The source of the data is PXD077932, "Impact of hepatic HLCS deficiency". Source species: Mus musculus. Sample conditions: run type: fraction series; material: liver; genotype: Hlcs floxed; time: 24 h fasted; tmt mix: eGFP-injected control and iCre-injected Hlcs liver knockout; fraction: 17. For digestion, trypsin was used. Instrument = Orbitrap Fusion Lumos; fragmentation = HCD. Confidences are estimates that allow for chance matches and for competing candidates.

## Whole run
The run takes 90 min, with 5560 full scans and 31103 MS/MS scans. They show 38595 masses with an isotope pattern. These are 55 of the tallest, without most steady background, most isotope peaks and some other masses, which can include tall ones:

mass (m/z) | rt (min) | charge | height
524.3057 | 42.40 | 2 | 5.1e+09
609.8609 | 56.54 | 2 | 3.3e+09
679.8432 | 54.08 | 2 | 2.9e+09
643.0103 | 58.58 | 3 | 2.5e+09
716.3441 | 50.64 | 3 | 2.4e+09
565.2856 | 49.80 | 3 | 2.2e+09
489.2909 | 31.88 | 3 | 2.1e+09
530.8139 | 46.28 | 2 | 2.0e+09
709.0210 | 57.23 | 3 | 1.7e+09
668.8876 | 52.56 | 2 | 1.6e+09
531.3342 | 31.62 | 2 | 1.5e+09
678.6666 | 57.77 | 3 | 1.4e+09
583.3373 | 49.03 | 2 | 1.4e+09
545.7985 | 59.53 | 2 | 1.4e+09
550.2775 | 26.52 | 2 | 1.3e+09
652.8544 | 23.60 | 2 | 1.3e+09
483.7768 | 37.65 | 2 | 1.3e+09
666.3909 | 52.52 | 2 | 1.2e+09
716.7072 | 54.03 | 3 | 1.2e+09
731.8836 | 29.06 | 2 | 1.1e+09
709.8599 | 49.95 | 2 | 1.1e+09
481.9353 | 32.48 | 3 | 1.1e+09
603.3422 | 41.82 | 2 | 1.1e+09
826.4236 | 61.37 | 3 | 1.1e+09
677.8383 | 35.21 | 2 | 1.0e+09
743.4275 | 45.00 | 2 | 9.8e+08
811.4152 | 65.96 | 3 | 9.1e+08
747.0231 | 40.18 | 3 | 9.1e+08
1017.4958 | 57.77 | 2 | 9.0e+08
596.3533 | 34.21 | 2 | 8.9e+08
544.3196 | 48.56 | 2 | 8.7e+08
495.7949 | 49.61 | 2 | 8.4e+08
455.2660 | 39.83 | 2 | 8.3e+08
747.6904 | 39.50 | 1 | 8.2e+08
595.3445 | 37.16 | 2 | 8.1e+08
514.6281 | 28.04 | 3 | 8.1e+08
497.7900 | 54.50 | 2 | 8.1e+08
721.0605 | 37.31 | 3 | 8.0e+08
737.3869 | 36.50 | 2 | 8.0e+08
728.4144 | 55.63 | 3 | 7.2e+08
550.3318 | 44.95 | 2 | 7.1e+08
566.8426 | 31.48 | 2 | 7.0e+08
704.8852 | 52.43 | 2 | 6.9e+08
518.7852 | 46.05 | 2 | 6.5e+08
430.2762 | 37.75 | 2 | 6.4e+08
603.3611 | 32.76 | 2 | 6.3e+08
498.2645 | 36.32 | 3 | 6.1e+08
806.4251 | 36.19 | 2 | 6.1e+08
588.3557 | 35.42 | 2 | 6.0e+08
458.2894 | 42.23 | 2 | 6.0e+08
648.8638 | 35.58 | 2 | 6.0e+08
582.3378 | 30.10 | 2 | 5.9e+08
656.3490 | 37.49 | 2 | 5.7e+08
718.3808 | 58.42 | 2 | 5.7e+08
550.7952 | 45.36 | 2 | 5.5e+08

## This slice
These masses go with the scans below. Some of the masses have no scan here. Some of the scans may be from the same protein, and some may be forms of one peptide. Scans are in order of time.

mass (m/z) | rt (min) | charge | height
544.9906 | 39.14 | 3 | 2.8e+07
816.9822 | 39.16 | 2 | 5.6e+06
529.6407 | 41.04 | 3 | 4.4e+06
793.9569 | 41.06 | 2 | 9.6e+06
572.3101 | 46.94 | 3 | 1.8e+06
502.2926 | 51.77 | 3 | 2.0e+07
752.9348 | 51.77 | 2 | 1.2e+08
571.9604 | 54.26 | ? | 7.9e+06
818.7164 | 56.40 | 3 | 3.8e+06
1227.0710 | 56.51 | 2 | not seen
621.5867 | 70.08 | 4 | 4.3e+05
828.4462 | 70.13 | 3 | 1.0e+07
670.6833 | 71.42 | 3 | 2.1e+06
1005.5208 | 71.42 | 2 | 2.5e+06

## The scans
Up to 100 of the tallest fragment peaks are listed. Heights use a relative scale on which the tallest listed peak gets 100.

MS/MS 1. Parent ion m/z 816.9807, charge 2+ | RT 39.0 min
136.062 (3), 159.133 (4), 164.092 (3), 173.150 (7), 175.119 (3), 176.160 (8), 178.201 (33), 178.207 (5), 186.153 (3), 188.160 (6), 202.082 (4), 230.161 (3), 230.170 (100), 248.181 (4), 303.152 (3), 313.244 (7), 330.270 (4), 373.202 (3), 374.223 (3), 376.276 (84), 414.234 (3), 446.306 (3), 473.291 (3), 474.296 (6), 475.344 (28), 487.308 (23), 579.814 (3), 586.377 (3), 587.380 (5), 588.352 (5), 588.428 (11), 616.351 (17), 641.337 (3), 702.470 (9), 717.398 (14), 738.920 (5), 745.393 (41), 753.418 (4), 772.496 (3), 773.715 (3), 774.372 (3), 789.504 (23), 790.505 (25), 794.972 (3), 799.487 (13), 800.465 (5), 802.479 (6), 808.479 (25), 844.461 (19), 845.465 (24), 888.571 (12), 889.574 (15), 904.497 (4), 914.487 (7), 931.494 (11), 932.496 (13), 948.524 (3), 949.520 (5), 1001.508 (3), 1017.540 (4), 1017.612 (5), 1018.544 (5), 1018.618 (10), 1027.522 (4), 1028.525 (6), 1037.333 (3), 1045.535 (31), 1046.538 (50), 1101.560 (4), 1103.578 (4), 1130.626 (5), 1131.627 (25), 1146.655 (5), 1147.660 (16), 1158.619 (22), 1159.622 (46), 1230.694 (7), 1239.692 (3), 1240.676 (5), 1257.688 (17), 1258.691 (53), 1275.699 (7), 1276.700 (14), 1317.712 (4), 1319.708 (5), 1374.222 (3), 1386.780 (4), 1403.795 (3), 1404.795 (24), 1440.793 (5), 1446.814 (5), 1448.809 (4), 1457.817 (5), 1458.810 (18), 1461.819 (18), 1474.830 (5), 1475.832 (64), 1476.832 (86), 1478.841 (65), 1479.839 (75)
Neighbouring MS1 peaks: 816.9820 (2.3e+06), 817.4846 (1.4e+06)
Peak assignments:
  230.170 cleaved tag
  330.270 a1+
  376.276 y1+
  414.234 int. VSNL
  475.344 y2+
  487.308 b2+
  579.814 b8++
  588.352 a3+
  588.428 y3+
  616.351 b3+
  702.470 y4+
  717.398 a4+
  745.393 b4+
  789.504 y5+
  844.461 b5+
  888.571 y6+
  931.494 b6+
  932.496 b6+ iso1
  1017.540 a7+
  1017.612 y7+
  1018.544 a7+ iso1
  1027.522 b7-H2O+
  1045.535 b7+
  1130.626 a8+
  1146.655 y8+
  1158.619 b8+
  1257.688 b9+
  1275.699 y9+
Candidates, best first:
1. K(+229.16)EEEVSNLVK(+229.16) 70%
2. (+229.16)-KEEEVSNLVK(+229.16) 25%
Localization is not certain.

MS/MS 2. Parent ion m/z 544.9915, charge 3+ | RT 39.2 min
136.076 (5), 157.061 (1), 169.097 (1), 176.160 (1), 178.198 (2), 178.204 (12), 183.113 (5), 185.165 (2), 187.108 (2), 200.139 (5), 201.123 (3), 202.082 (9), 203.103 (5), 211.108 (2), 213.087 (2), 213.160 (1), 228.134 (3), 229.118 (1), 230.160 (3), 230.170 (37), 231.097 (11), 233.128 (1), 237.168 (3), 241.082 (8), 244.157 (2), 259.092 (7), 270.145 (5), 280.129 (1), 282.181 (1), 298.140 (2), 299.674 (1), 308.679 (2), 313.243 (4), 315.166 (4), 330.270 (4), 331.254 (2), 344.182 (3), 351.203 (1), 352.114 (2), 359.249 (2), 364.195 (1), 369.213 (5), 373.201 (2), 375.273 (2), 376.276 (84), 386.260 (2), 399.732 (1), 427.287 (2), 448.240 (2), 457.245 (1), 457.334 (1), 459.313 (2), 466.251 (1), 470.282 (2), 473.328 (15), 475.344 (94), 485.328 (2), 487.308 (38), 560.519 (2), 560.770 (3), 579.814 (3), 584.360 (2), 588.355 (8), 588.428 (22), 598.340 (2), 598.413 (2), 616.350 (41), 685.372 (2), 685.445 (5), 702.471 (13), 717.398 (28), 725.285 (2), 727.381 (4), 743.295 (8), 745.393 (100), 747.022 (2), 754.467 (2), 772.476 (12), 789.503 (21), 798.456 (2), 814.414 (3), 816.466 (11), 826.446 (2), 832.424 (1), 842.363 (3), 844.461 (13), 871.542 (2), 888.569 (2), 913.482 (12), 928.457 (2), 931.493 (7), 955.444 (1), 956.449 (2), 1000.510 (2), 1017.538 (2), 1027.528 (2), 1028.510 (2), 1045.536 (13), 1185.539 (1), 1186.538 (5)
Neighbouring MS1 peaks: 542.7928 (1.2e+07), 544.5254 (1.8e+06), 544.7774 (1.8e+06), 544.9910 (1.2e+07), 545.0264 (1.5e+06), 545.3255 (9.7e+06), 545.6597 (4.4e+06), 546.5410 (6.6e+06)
Peak assignments:
  169.097 int. VS-H2O
  185.165 int. LV-CO
  187.108 int. VS
  200.139 int. NL-CO
  201.123 int. EV-CO
  202.082 int. SN
  211.108 int. EV-H2O
  213.160 int. LV
  228.134 int. NL
  229.118 int. EV
  230.170 cleaved tag
  231.097 int. EE-CO
  241.082 int. EE-H2O
  244.157 b2++
  259.092 int. EE
  299.674 b3-H2O++
  308.679 b3++
  315.166 int. SNL
  330.270 a1+
  359.249 y1-NH3+
  364.195 b4-H2O++
  373.201 b4++
  376.276 y1+
  457.245 b6-H2O++
  457.334 y2-H2O+
  459.313 a2+
  466.251 b6++
  470.282 b2-NH3+
  475.344 y2+
  487.308 b2+
  579.814 b8++
  588.355 a3+
  588.428 y3+
  598.340 b3-H2O+
  616.350 b3+
  685.445 y4-NH3+
  702.471 y4+
  717.398 a4+
  727.381 b4-H2O+
  745.393 b4+
  772.476 y5-NH3+
  789.503 y5+
  816.466 a5+
  826.446 b5-H2O+
  844.461 b5+
  871.542 y6-NH3+
  888.569 y6+
  913.482 b6-H2O+
  931.493 b6+
  1017.538 a7+
  1027.528 b7-H2O+
  1028.510 b7-NH3+
  1045.536 b7+
Candidates, best first:
1. K(+229.16)EEEVSNLVK(+229.16) 65%
2. (+229.16)-KEEEVSNLVK(+229.16) 30%
Localization is not certain.

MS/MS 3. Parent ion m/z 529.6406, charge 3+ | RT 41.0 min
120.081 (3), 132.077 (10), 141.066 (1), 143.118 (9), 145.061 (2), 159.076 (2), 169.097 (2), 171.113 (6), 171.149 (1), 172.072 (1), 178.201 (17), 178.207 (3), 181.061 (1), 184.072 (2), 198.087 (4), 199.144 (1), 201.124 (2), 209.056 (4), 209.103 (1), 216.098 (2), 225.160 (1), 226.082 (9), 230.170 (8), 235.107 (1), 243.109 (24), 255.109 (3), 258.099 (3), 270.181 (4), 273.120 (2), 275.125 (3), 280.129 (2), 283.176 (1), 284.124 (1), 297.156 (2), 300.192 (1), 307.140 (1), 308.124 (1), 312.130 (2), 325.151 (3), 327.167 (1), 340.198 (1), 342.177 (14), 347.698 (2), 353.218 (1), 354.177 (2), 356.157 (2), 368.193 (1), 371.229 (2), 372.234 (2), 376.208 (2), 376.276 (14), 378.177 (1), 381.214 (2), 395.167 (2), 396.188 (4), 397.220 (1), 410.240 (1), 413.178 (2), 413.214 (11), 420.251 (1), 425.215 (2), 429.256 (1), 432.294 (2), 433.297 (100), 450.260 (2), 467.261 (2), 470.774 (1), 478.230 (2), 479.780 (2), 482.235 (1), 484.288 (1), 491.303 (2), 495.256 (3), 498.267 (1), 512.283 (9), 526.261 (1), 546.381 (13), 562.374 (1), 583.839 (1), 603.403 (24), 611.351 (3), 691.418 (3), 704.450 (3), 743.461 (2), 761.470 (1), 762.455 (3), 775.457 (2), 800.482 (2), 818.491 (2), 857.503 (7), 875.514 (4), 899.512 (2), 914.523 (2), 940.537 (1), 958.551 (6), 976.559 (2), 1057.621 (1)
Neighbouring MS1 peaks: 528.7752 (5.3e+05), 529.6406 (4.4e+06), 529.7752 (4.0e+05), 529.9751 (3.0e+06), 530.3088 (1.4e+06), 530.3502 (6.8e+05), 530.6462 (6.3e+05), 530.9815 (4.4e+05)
Peak assignments:
  141.066 int. TG-H2O
  143.118 int. VA-CO
  159.076 int. TG
  171.113 int. VA
  171.149 int. VV-CO
  172.072 int. GGG
  198.087 int. TGG-H2O
  199.144 int. VV
  201.124 int. VT
  216.098 int. TGG
  226.082 b2-NH3+
  230.170 cleaved tag
  243.109 b2+
  270.181 int. VAV
  273.120 int. TGGG
  300.192 int. VVT
  325.151 b3-NH3+
  342.177 b3+
  371.229 int. AVVT
  372.234 y6-H2O++
  376.276 y1+
  396.188 b4-NH3+
  413.214 b4+
  429.256 y8-H2O++
  433.297 y2+
  479.780 y9-H2O++
  484.288 a5+
  495.256 b5-NH3+
  512.283 b5+
  546.381 y3+
  603.403 y4+
  611.351 b6+
  704.450 y5+
  743.461 y6-H2O+
  761.470 y6+
  800.482 y7-H2O+
  818.491 y7+
  857.503 y8-H2O+
  875.514 y8+
  958.551 y9-H2O+
  976.559 y9+
  1057.621 y10-H2O+
Candidates, best first:
1. NQVAVVTGGGTGIGK(+229.16) 99%

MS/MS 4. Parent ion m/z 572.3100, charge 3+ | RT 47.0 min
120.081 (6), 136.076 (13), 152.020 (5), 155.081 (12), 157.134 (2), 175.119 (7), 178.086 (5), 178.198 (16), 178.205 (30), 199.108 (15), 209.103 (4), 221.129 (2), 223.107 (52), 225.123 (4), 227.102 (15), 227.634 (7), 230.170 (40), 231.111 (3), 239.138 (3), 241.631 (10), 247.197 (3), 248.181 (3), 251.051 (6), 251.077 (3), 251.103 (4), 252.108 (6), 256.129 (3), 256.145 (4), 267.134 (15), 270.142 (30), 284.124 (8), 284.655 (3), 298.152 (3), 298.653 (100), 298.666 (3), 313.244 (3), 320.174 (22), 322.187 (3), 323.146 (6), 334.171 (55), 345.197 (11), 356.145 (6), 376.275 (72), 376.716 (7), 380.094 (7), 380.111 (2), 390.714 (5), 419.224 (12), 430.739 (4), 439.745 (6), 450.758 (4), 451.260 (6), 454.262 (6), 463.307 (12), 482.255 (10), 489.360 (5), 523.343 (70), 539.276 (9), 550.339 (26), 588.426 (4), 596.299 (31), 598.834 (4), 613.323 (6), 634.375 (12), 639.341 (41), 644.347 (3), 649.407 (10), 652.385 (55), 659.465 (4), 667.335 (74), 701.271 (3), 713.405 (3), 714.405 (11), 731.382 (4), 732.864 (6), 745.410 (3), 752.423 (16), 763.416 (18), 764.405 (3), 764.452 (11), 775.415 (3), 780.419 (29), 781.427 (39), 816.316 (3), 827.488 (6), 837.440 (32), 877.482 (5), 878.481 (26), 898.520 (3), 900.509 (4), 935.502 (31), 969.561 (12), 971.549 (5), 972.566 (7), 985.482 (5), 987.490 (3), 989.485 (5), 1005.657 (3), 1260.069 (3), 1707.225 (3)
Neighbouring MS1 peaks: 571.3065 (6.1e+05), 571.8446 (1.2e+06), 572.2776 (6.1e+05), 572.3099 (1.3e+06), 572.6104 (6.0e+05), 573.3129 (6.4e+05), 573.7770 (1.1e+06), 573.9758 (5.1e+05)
Peak assignments:
  120.081 imm F
  155.081 int. GP
  199.108 int. PE-CO
  227.102 int. PE
  230.170 cleaved tag
  241.631 b2++
  252.108 int. HGG
  270.142 b3++
  284.124 int. GPE
  298.653 b4++
  323.146 int. HGGA
  334.171 b5++
  345.197 b1+
  356.145 int. PEE
  376.275 y1+
  390.714 b6++
  419.224 b7++
  430.739 y5-H2O++
  439.745 y5++
  454.262 a2+
  482.255 b2+
  523.343 y2+
  539.276 b3+
  596.299 b4+
  634.375 y3-H2O+
  639.341 a5+
  652.385 y3+
  667.335 b5+
  752.423 a6+
  763.416 y4-H2O+
  764.405 y4-NH3+
  780.419 b6+
  781.427 y4+
  837.440 b7+
  878.481 y5+
  935.502 y6+
Candidates, best first:
1. (+229.16)-DHGGALGPEEFK(+229.16) 99%

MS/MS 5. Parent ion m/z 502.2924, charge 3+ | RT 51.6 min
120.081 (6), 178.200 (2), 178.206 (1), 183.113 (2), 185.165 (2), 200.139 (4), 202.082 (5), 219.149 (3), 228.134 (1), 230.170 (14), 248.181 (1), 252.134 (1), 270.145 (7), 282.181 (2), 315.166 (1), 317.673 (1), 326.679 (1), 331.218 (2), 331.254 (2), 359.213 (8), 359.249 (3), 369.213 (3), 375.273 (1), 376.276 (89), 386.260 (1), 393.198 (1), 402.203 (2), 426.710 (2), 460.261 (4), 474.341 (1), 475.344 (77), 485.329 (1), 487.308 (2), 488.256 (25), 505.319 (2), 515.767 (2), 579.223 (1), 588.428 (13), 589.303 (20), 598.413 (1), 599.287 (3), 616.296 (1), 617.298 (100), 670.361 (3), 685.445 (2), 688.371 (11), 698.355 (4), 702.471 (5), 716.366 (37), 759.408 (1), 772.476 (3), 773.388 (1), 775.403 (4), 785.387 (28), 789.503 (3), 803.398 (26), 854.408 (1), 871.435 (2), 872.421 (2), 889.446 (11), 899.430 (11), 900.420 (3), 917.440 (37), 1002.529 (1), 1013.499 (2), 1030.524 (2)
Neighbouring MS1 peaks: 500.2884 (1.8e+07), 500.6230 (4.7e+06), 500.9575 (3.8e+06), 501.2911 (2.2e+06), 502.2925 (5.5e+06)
Peak assignments:
  200.139 int. NL-CO
  202.082 int. SN
  228.134 int. NL
  230.170 cleaved tag
  315.166 int. SNL
  331.218 a1+
  359.213 b1+
  359.249 y1-NH3+
  376.276 y1+
  460.261 a2+
  475.344 y2+
  488.256 b2+
  588.428 y3+
  589.303 a3+
  599.287 b3-H2O+
  617.298 b3+
  685.445 y4-NH3+
  688.371 a4+
  698.355 b4-H2O+
  702.471 y4+
  716.366 b4+
  772.476 y5-NH3+
  775.403 a5+
  785.387 b5-H2O+
  789.503 y5+
  803.398 b5+
  889.446 a6+
  899.430 b6-H2O+
  900.420 b6-NH3+
  917.440 b6+
  1002.529 a7+
  1013.499 b7-NH3+
  1030.524 b7+
Candidates, best first:
1. (+229.16)-EEEVSNLVK(+229.16) 99%

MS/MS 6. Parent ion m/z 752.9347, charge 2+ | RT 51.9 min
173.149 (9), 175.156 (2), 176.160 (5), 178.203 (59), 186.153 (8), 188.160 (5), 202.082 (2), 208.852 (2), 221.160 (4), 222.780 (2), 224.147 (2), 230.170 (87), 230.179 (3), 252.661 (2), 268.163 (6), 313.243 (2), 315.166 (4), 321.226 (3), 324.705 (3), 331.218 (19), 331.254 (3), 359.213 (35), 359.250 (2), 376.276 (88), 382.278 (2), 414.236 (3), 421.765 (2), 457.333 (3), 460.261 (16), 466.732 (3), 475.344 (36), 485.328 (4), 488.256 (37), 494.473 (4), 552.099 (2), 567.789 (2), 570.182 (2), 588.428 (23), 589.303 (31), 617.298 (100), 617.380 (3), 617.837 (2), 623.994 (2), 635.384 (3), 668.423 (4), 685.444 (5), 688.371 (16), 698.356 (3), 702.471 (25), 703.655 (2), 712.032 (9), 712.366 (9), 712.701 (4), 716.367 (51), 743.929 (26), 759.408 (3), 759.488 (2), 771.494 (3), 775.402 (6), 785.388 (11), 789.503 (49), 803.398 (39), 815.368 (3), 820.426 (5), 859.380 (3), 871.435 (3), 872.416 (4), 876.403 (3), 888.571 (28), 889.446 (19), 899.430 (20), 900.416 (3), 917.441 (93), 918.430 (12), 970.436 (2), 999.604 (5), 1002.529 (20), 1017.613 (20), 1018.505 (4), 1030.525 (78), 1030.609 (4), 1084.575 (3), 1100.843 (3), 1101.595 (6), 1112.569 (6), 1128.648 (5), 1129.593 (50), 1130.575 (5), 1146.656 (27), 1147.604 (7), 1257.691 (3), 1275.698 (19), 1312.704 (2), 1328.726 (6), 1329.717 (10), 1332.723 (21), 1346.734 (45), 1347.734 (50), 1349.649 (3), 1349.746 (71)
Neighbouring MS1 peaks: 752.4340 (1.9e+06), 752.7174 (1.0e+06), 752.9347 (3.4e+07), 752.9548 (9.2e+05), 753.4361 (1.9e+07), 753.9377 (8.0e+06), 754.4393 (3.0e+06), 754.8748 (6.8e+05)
Same neutral mass as scan 5, at another charge and at about the same time. Recurring here: scan 5's b5+, b6+, b7+, y1+, y2+, y3+, y4+ and y5+.
Peak assignments:
  202.082 int. SN
  230.170 cleaved tag
  315.166 int. SNL
  331.218 a1+
  359.213 b1+
  359.250 y1-NH3+
  376.276 y1+
  414.236 int. VSNL
  457.333 y2-H2O+
  460.261 a2+
  475.344 y2+
  488.256 b2+
  588.428 y3+
  589.303 a3+
  617.298 b3+
  685.444 y4-NH3+
  688.371 a4+
  698.356 b4-H2O+
  702.471 y4+
  716.367 b4+
  743.929 parent-H2O++
  771.494 y5-H2O+
  775.402 a5+
  785.388 b5-H2O+
  789.503 y5+
  803.398 b5+
  888.571 y6+
  889.446 a6+
  899.430 b6-H2O+
  900.416 b6-NH3+
  917.441 b6+
  999.604 y7-H2O+
  1002.529 a7+
  1017.613 y7+
  1030.525 b7+
  1101.595 a8+
  1112.569 b8-NH3+
  1128.648 y8-H2O+
  1129.593 b8+
  1146.656 y8+
Candidates, best first:
1. (+229.16)-EEEVSNLVK(+229.16) 99%

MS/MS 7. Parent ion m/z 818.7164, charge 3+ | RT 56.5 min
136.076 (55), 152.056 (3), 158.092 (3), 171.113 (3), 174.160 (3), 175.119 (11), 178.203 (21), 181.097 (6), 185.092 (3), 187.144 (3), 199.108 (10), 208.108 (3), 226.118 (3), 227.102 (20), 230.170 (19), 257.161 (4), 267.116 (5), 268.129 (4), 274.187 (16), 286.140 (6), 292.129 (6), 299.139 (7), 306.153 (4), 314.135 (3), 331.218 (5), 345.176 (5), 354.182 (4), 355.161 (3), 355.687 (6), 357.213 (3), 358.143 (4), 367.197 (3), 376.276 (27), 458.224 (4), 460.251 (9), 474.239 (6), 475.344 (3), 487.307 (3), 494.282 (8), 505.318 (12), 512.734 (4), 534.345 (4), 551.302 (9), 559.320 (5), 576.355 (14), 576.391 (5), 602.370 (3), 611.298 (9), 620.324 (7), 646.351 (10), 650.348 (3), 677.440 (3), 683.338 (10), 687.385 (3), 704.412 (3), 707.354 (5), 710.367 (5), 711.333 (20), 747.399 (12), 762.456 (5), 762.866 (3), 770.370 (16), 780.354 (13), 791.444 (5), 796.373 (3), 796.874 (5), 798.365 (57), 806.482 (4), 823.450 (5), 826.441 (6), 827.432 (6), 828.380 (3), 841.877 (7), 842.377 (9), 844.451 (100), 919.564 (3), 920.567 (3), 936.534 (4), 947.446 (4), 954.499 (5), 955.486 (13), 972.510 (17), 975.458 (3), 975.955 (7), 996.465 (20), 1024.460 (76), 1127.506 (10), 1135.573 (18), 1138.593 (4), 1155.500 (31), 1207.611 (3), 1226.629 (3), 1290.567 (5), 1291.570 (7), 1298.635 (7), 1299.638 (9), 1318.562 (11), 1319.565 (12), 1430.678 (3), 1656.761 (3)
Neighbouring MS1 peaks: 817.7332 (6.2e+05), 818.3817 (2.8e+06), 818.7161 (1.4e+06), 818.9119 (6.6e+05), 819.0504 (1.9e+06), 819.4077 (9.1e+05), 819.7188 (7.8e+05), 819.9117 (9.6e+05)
Peak assignments:
  136.076 imm Y
  158.092 y1-NH3+
  171.113 int. PT-CO
  175.119 y1+
  181.097 int. PT-H2O
  185.092 int. SP
  199.108 int. PT
  226.118 int. QP
  227.102 int. PE
  230.170 cleaved tag
  257.161 y2-NH3+
  268.129 int. PTS-H2O
  274.187 y2+
  286.140 int. PTS
  292.129 int. YQ
  314.135 int. SPE
  331.218 b1+
  345.176 int. TSVG
  358.143 int. PEM
  460.251 y4+
  494.282 b2+
  551.302 b3+
  559.320 y5+
  646.351 y6+
  683.338 a4+
  711.333 b4+
  747.399 y7+
  770.370 a5+
  780.354 b5-H2O+
  798.365 b5+
  826.441 y8-H2O+
  827.432 y8-NH3+
  844.451 y8+
  954.499 y9-H2O+
  955.486 y9-NH3+
  972.510 y9+
  996.465 a7+
  1024.460 b7+
  1127.506 a8+
  1135.573 y10+
  1155.500 b8+
  1290.567 a9+
  1291.570 a9+ iso1
  1298.635 y11+
  1299.638 y11+ iso1
  1318.562 b9+
  1319.565 b9+ iso1
Candidates, best first:
1. (+229.16)-TYGC(+57.02)SPEMYYQPTSVGEVR as its M+1 isotope 99%

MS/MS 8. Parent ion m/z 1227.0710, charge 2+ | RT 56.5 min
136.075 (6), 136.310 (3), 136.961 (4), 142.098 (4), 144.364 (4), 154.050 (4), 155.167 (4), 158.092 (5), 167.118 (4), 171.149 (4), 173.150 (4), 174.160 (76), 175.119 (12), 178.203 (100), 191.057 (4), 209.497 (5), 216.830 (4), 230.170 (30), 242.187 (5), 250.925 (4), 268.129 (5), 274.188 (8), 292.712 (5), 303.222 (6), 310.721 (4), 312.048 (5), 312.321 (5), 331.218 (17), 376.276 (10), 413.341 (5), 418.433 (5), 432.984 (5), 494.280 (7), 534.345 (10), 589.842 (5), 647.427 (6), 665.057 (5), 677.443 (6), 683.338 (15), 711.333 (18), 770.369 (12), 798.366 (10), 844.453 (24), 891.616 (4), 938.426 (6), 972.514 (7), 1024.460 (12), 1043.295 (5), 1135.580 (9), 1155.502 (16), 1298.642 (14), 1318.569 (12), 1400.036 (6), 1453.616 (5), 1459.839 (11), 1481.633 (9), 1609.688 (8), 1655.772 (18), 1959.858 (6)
Peak assignments:
  136.075 imm Y
  158.092 y1-NH3+
  175.119 y1+
  230.170 cleaved tag
  274.188 y2+
  303.222 a1+
  331.218 b1+
  494.280 b2+
  683.338 a4+
  711.333 b4+
  770.369 a5+
  798.366 b5+
  844.453 y8+
  972.514 y9+
  1024.460 b7+
  1135.580 y10+
  1155.502 b8+
  1298.642 y11+
  1318.569 b9+
  1481.633 b10+
  1609.688 b11+
  1655.772 y14+
  1959.858 y17+
Candidates, best first:
1. (+229.16)-TYGC(+57.02)SPEMYYQPTSVGEVR 99%

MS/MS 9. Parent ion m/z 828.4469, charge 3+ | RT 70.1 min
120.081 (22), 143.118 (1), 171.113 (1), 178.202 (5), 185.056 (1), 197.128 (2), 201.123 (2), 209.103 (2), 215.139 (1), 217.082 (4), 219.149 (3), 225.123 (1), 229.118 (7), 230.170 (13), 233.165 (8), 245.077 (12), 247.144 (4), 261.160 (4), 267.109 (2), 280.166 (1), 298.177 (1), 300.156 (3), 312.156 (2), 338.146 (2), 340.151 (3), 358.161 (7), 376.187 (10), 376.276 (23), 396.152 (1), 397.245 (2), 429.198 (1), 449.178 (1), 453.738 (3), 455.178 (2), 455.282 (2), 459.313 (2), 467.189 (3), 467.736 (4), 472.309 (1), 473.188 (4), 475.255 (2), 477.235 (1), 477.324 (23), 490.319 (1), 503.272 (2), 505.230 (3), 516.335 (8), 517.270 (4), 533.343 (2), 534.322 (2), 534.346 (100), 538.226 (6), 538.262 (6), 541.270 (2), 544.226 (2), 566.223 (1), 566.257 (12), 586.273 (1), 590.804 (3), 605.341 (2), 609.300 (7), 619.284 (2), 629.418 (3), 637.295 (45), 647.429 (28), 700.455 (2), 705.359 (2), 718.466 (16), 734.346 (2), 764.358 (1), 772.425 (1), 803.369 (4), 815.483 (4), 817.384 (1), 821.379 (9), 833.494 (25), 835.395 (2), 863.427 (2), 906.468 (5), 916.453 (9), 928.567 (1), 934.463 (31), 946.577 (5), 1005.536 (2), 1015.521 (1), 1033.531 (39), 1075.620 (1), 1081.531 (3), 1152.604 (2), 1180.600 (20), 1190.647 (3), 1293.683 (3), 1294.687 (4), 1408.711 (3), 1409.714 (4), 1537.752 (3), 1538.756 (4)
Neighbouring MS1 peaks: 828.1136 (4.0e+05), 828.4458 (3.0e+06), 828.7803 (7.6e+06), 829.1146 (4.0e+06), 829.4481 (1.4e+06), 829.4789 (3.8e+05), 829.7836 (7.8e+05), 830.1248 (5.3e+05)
Peak assignments:
  120.081 imm F
  143.118 a2+
  171.113 b2+
  201.123 int. SI
  209.103 int. HA
  217.082 int. DE-CO
  219.149 int. VF-CO
  229.118 int. ID
  230.170 cleaved tag
  233.165 int. FI-CO
  245.077 int. DE
  247.144 int. VF
  261.160 int. FI
  267.109 int. EH
  280.166 int. PSI-H2O
  298.177 int. PSI
  300.156 b3+
  338.146 int. EHA
  340.151 int. IDE-H2O
  358.161 int. IDE
  376.187 int. FID
  376.276 y1+
  396.152 int. EEH
  397.245 int. PSIV
  429.198 b4+
  459.313 y2-H2O+
  467.189 int. AEEH
  467.736 b9++
  473.188 int. DEID
  475.255 int. VFID
  477.324 y2+
  505.230 int. FIDE
  516.335 y3-H2O+
  517.270 b10++
  534.346 y3+
  538.262 a5+
  566.257 b5+
  590.804 b11++
  609.300 a6+
  619.284 b6-H2O+
  629.418 y4-H2O+
  637.295 b6+
  647.429 y4+
  700.455 y5-H2O+
  718.466 y5+
  734.346 b7+
  803.369 b8-H2O+
  815.483 y6-H2O+
  821.379 b8+
  833.494 y6+
  906.468 a9+
  916.453 b9-H2O+
  928.567 y7-H2O+
  934.463 b9+
  946.577 y7+
  1005.536 a10+
  1015.521 b10-H2O+
  1033.531 b10+
  1075.620 y8+
  1152.604 a11+
  1180.600 b11+
  1190.647 y9+
  1293.683 b12+
  1294.687 b12+ iso1
  1408.711 b13+
  1409.714 b13+ iso1
  1537.752 b14+
  1538.756 b14+ iso1
Candidates, best first:
1. VAEEHAPSIVFIDEIDAIGTK(+229.16) 99%

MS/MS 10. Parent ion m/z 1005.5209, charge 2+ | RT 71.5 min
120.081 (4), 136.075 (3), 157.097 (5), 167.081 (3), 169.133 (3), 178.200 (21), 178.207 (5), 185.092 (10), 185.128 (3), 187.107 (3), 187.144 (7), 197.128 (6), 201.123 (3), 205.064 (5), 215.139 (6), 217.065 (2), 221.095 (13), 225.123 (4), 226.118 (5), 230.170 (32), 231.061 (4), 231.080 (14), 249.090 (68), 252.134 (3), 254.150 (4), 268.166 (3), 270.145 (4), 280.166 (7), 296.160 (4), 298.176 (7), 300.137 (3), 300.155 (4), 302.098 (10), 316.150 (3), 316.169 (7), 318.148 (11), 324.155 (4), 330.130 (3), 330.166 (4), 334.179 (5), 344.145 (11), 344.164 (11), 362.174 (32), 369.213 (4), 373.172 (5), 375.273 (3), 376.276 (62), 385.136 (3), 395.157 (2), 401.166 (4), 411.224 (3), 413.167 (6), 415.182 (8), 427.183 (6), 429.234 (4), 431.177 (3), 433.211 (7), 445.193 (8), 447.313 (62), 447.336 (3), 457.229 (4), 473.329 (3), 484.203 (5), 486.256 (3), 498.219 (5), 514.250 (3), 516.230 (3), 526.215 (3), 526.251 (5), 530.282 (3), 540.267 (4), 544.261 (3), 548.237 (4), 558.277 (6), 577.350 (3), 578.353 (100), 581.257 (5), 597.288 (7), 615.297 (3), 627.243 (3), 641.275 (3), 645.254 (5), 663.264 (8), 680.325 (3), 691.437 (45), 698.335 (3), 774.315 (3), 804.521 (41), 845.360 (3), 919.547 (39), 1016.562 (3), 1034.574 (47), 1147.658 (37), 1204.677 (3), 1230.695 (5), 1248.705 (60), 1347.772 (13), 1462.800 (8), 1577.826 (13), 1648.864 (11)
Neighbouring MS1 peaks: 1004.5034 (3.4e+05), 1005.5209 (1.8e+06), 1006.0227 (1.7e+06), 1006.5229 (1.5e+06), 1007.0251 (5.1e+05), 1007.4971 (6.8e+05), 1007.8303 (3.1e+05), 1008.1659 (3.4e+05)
Peak assignments:
  185.092 b2-CH4SO+
  185.128 int. LA
  187.144 int. TL-CO
  197.128 int. TL-H2O
  201.123 int. VT
  215.139 int. TL
  221.095 a2+
  230.170 cleaved tag
  231.061 int. DD
  231.080 b2-H2O+
  249.090 b2+
  298.176 b3-CH4SO+
  300.155 int. LAD
  302.098 int. ADD
  316.150 int. DVT
  316.169 int. IMA
  330.130 int. DDV
  330.166 int. TLD
  334.179 a3+
  344.145 int. LDD
  344.164 b3-H2O+
  362.174 b3+
  369.213 b4-CH4SO+
  376.276 y1+
  401.166 int. ADDV
  415.182 int. LADD
  429.234 int. DVTL
  431.177 int. DDVT
  433.211 b4+
  445.193 int. TLDD
  447.313 y2+
  457.229 int. LDDL
  548.237 b5+
  578.353 y3+
  645.254 b6-H2O+
  663.264 b6+
  691.437 y4+
  698.335 b7-CH4SO+
  804.521 y5+
  919.547 y6+
  1016.562 y7-H2O+
  1034.574 y7+
  1147.658 y8+
  1230.695 y9-H2O+
  1248.705 y9+
  1347.772 y10+
  1462.800 y11+
  1577.826 y12+
  1648.864 y13+
Candidates, best first:
1. M(+15.99)TLADDVTLDDLIMAK(+229.16) 99%

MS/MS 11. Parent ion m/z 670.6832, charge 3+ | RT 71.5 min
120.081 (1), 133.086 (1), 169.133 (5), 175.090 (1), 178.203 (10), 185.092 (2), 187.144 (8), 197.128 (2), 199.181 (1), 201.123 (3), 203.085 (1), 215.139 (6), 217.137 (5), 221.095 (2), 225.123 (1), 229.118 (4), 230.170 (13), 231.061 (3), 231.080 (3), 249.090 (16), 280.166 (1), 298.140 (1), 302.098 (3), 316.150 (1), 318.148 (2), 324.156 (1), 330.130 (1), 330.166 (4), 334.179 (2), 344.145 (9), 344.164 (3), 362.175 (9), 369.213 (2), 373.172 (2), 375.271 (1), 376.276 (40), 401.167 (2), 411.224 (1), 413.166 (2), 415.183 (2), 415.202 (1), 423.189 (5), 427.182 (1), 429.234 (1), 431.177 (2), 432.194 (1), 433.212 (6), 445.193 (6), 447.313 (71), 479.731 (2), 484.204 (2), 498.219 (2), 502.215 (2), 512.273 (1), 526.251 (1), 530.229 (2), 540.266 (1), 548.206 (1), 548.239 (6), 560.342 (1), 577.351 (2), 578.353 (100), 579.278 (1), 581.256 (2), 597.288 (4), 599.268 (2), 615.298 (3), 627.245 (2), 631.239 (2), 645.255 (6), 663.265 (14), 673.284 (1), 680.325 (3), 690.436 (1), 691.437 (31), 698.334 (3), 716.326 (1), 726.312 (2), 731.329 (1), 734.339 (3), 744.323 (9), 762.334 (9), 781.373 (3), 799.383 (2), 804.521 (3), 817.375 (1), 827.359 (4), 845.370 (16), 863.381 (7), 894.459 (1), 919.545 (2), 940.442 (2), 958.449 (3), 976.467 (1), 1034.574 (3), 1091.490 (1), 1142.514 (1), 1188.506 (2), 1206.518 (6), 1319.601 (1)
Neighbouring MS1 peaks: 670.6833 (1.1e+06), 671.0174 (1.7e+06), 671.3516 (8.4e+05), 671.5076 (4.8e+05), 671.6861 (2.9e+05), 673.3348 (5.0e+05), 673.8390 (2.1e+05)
The same neutral mass as scan 10, at another charge and at about the same time. The peaks in common include that scan's b6+, y1+, y2+, y3+, y4+, y5+, y6+ and y7+.
Peak assignments:
  175.090 int. MA-CO
  185.092 b2-CH4SO+
  187.144 int. TL-CO
  197.128 int. TL-H2O
  201.123 int. VT
  203.085 int. MA
  215.139 int. TL
  221.095 a2+
  229.118 int. LD
  230.170 cleaved tag
  231.061 int. DD
  231.080 b2-H2O+
  249.090 b2+
  298.140 int. DVT-H2O
  302.098 int. ADD
  316.150 int. DVT
  330.130 int. DDV
  330.166 int. TLD
  334.179 a3+
  344.145 int. LDD
  344.164 b3-H2O+
  362.175 b3+
  369.213 b4-CH4SO+
  376.276 y1+
  401.167 int. ADDV
  415.183 int. LADD
  415.202 b4-H2O+
  429.234 int. DVTL
  431.177 int. DDVT
  433.212 b4+
  445.193 int. TLDD
  447.313 y2+
  530.229 b5-H2O+
  548.239 b5+
  560.342 y3-H2O+
  578.353 y3+
  599.268 b6-CH4SO+
  645.255 b6-H2O+
  663.265 b6+
  691.437 y4+
  698.334 b7-CH4SO+
  734.339 a7+
  744.323 b7-H2O+
  762.334 b7+
  799.383 b8-CH4SO+
  804.521 y5+
  845.370 b8-H2O+
  863.381 b8+
  919.545 y6+
  958.449 b9-H2O+
  976.467 b9+
  1034.574 y7+
  1091.490 b10+
  1142.514 b11-CH4SO+
  1188.506 b11-H2O+
  1206.518 b11+
  1319.601 b12+
Candidates, best first:
1. M(+15.99)TLADDVTLDDLIMAK(+229.16) 99%

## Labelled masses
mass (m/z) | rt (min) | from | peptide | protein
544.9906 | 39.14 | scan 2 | K(+229.16)EEEVSNLVK(+229.16) (site uncertain) | Pecr
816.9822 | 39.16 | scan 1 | K(+229.16)EEEVSNLVK(+229.16) (site uncertain) | Pecr
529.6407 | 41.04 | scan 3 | NQVAVVTGGGTGIGK(+229.16) | Pecr
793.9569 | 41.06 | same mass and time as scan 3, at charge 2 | NQVAVVTGGGTGIGK(+229.16) | Pecr
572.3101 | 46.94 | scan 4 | (+229.16)-DHGGALGPEEFK(+229.16) | Actn4
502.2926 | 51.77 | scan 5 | (+229.16)-EEEVSNLVK(+229.16) | Pecr
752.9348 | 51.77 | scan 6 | (+229.16)-EEEVSNLVK(+229.16) | Pecr
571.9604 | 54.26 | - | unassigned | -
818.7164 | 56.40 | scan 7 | (+229.16)-TYGC(+57.02)SPEMYYQPTSVGEVR as its M+1 isotope | Gulo
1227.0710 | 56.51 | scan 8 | (+229.16)-TYGC(+57.02)SPEMYYQPTSVGEVR | Gulo
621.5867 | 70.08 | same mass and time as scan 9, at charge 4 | VAEEHAPSIVFIDEIDAIGTK(+229.16) | Psmc1
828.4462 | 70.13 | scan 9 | VAEEHAPSIVFIDEIDAIGTK(+229.16) | Psmc1
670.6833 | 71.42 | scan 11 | M(+15.99)TLADDVTLDDLIMAK(+229.16) | Psmc1
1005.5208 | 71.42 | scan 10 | M(+15.99)TLADDVTLDDLIMAK(+229.16) | Psmc1

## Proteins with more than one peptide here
- Scans 1, 2, 3, 5 and 6: 3 peptides of Peroxisomal trans-2-enoyl-CoA reductase (Pecr, Q99MZ7). These scans cover residues 18-32 and 83-92 of its 303 residues.
- Scans 9, 10 and 11: 2 peptides of 26S proteasome regulatory subunit 4 (Psmc1, P62192). These scans cover residues 273-293 and 372-387 of its 440 residues.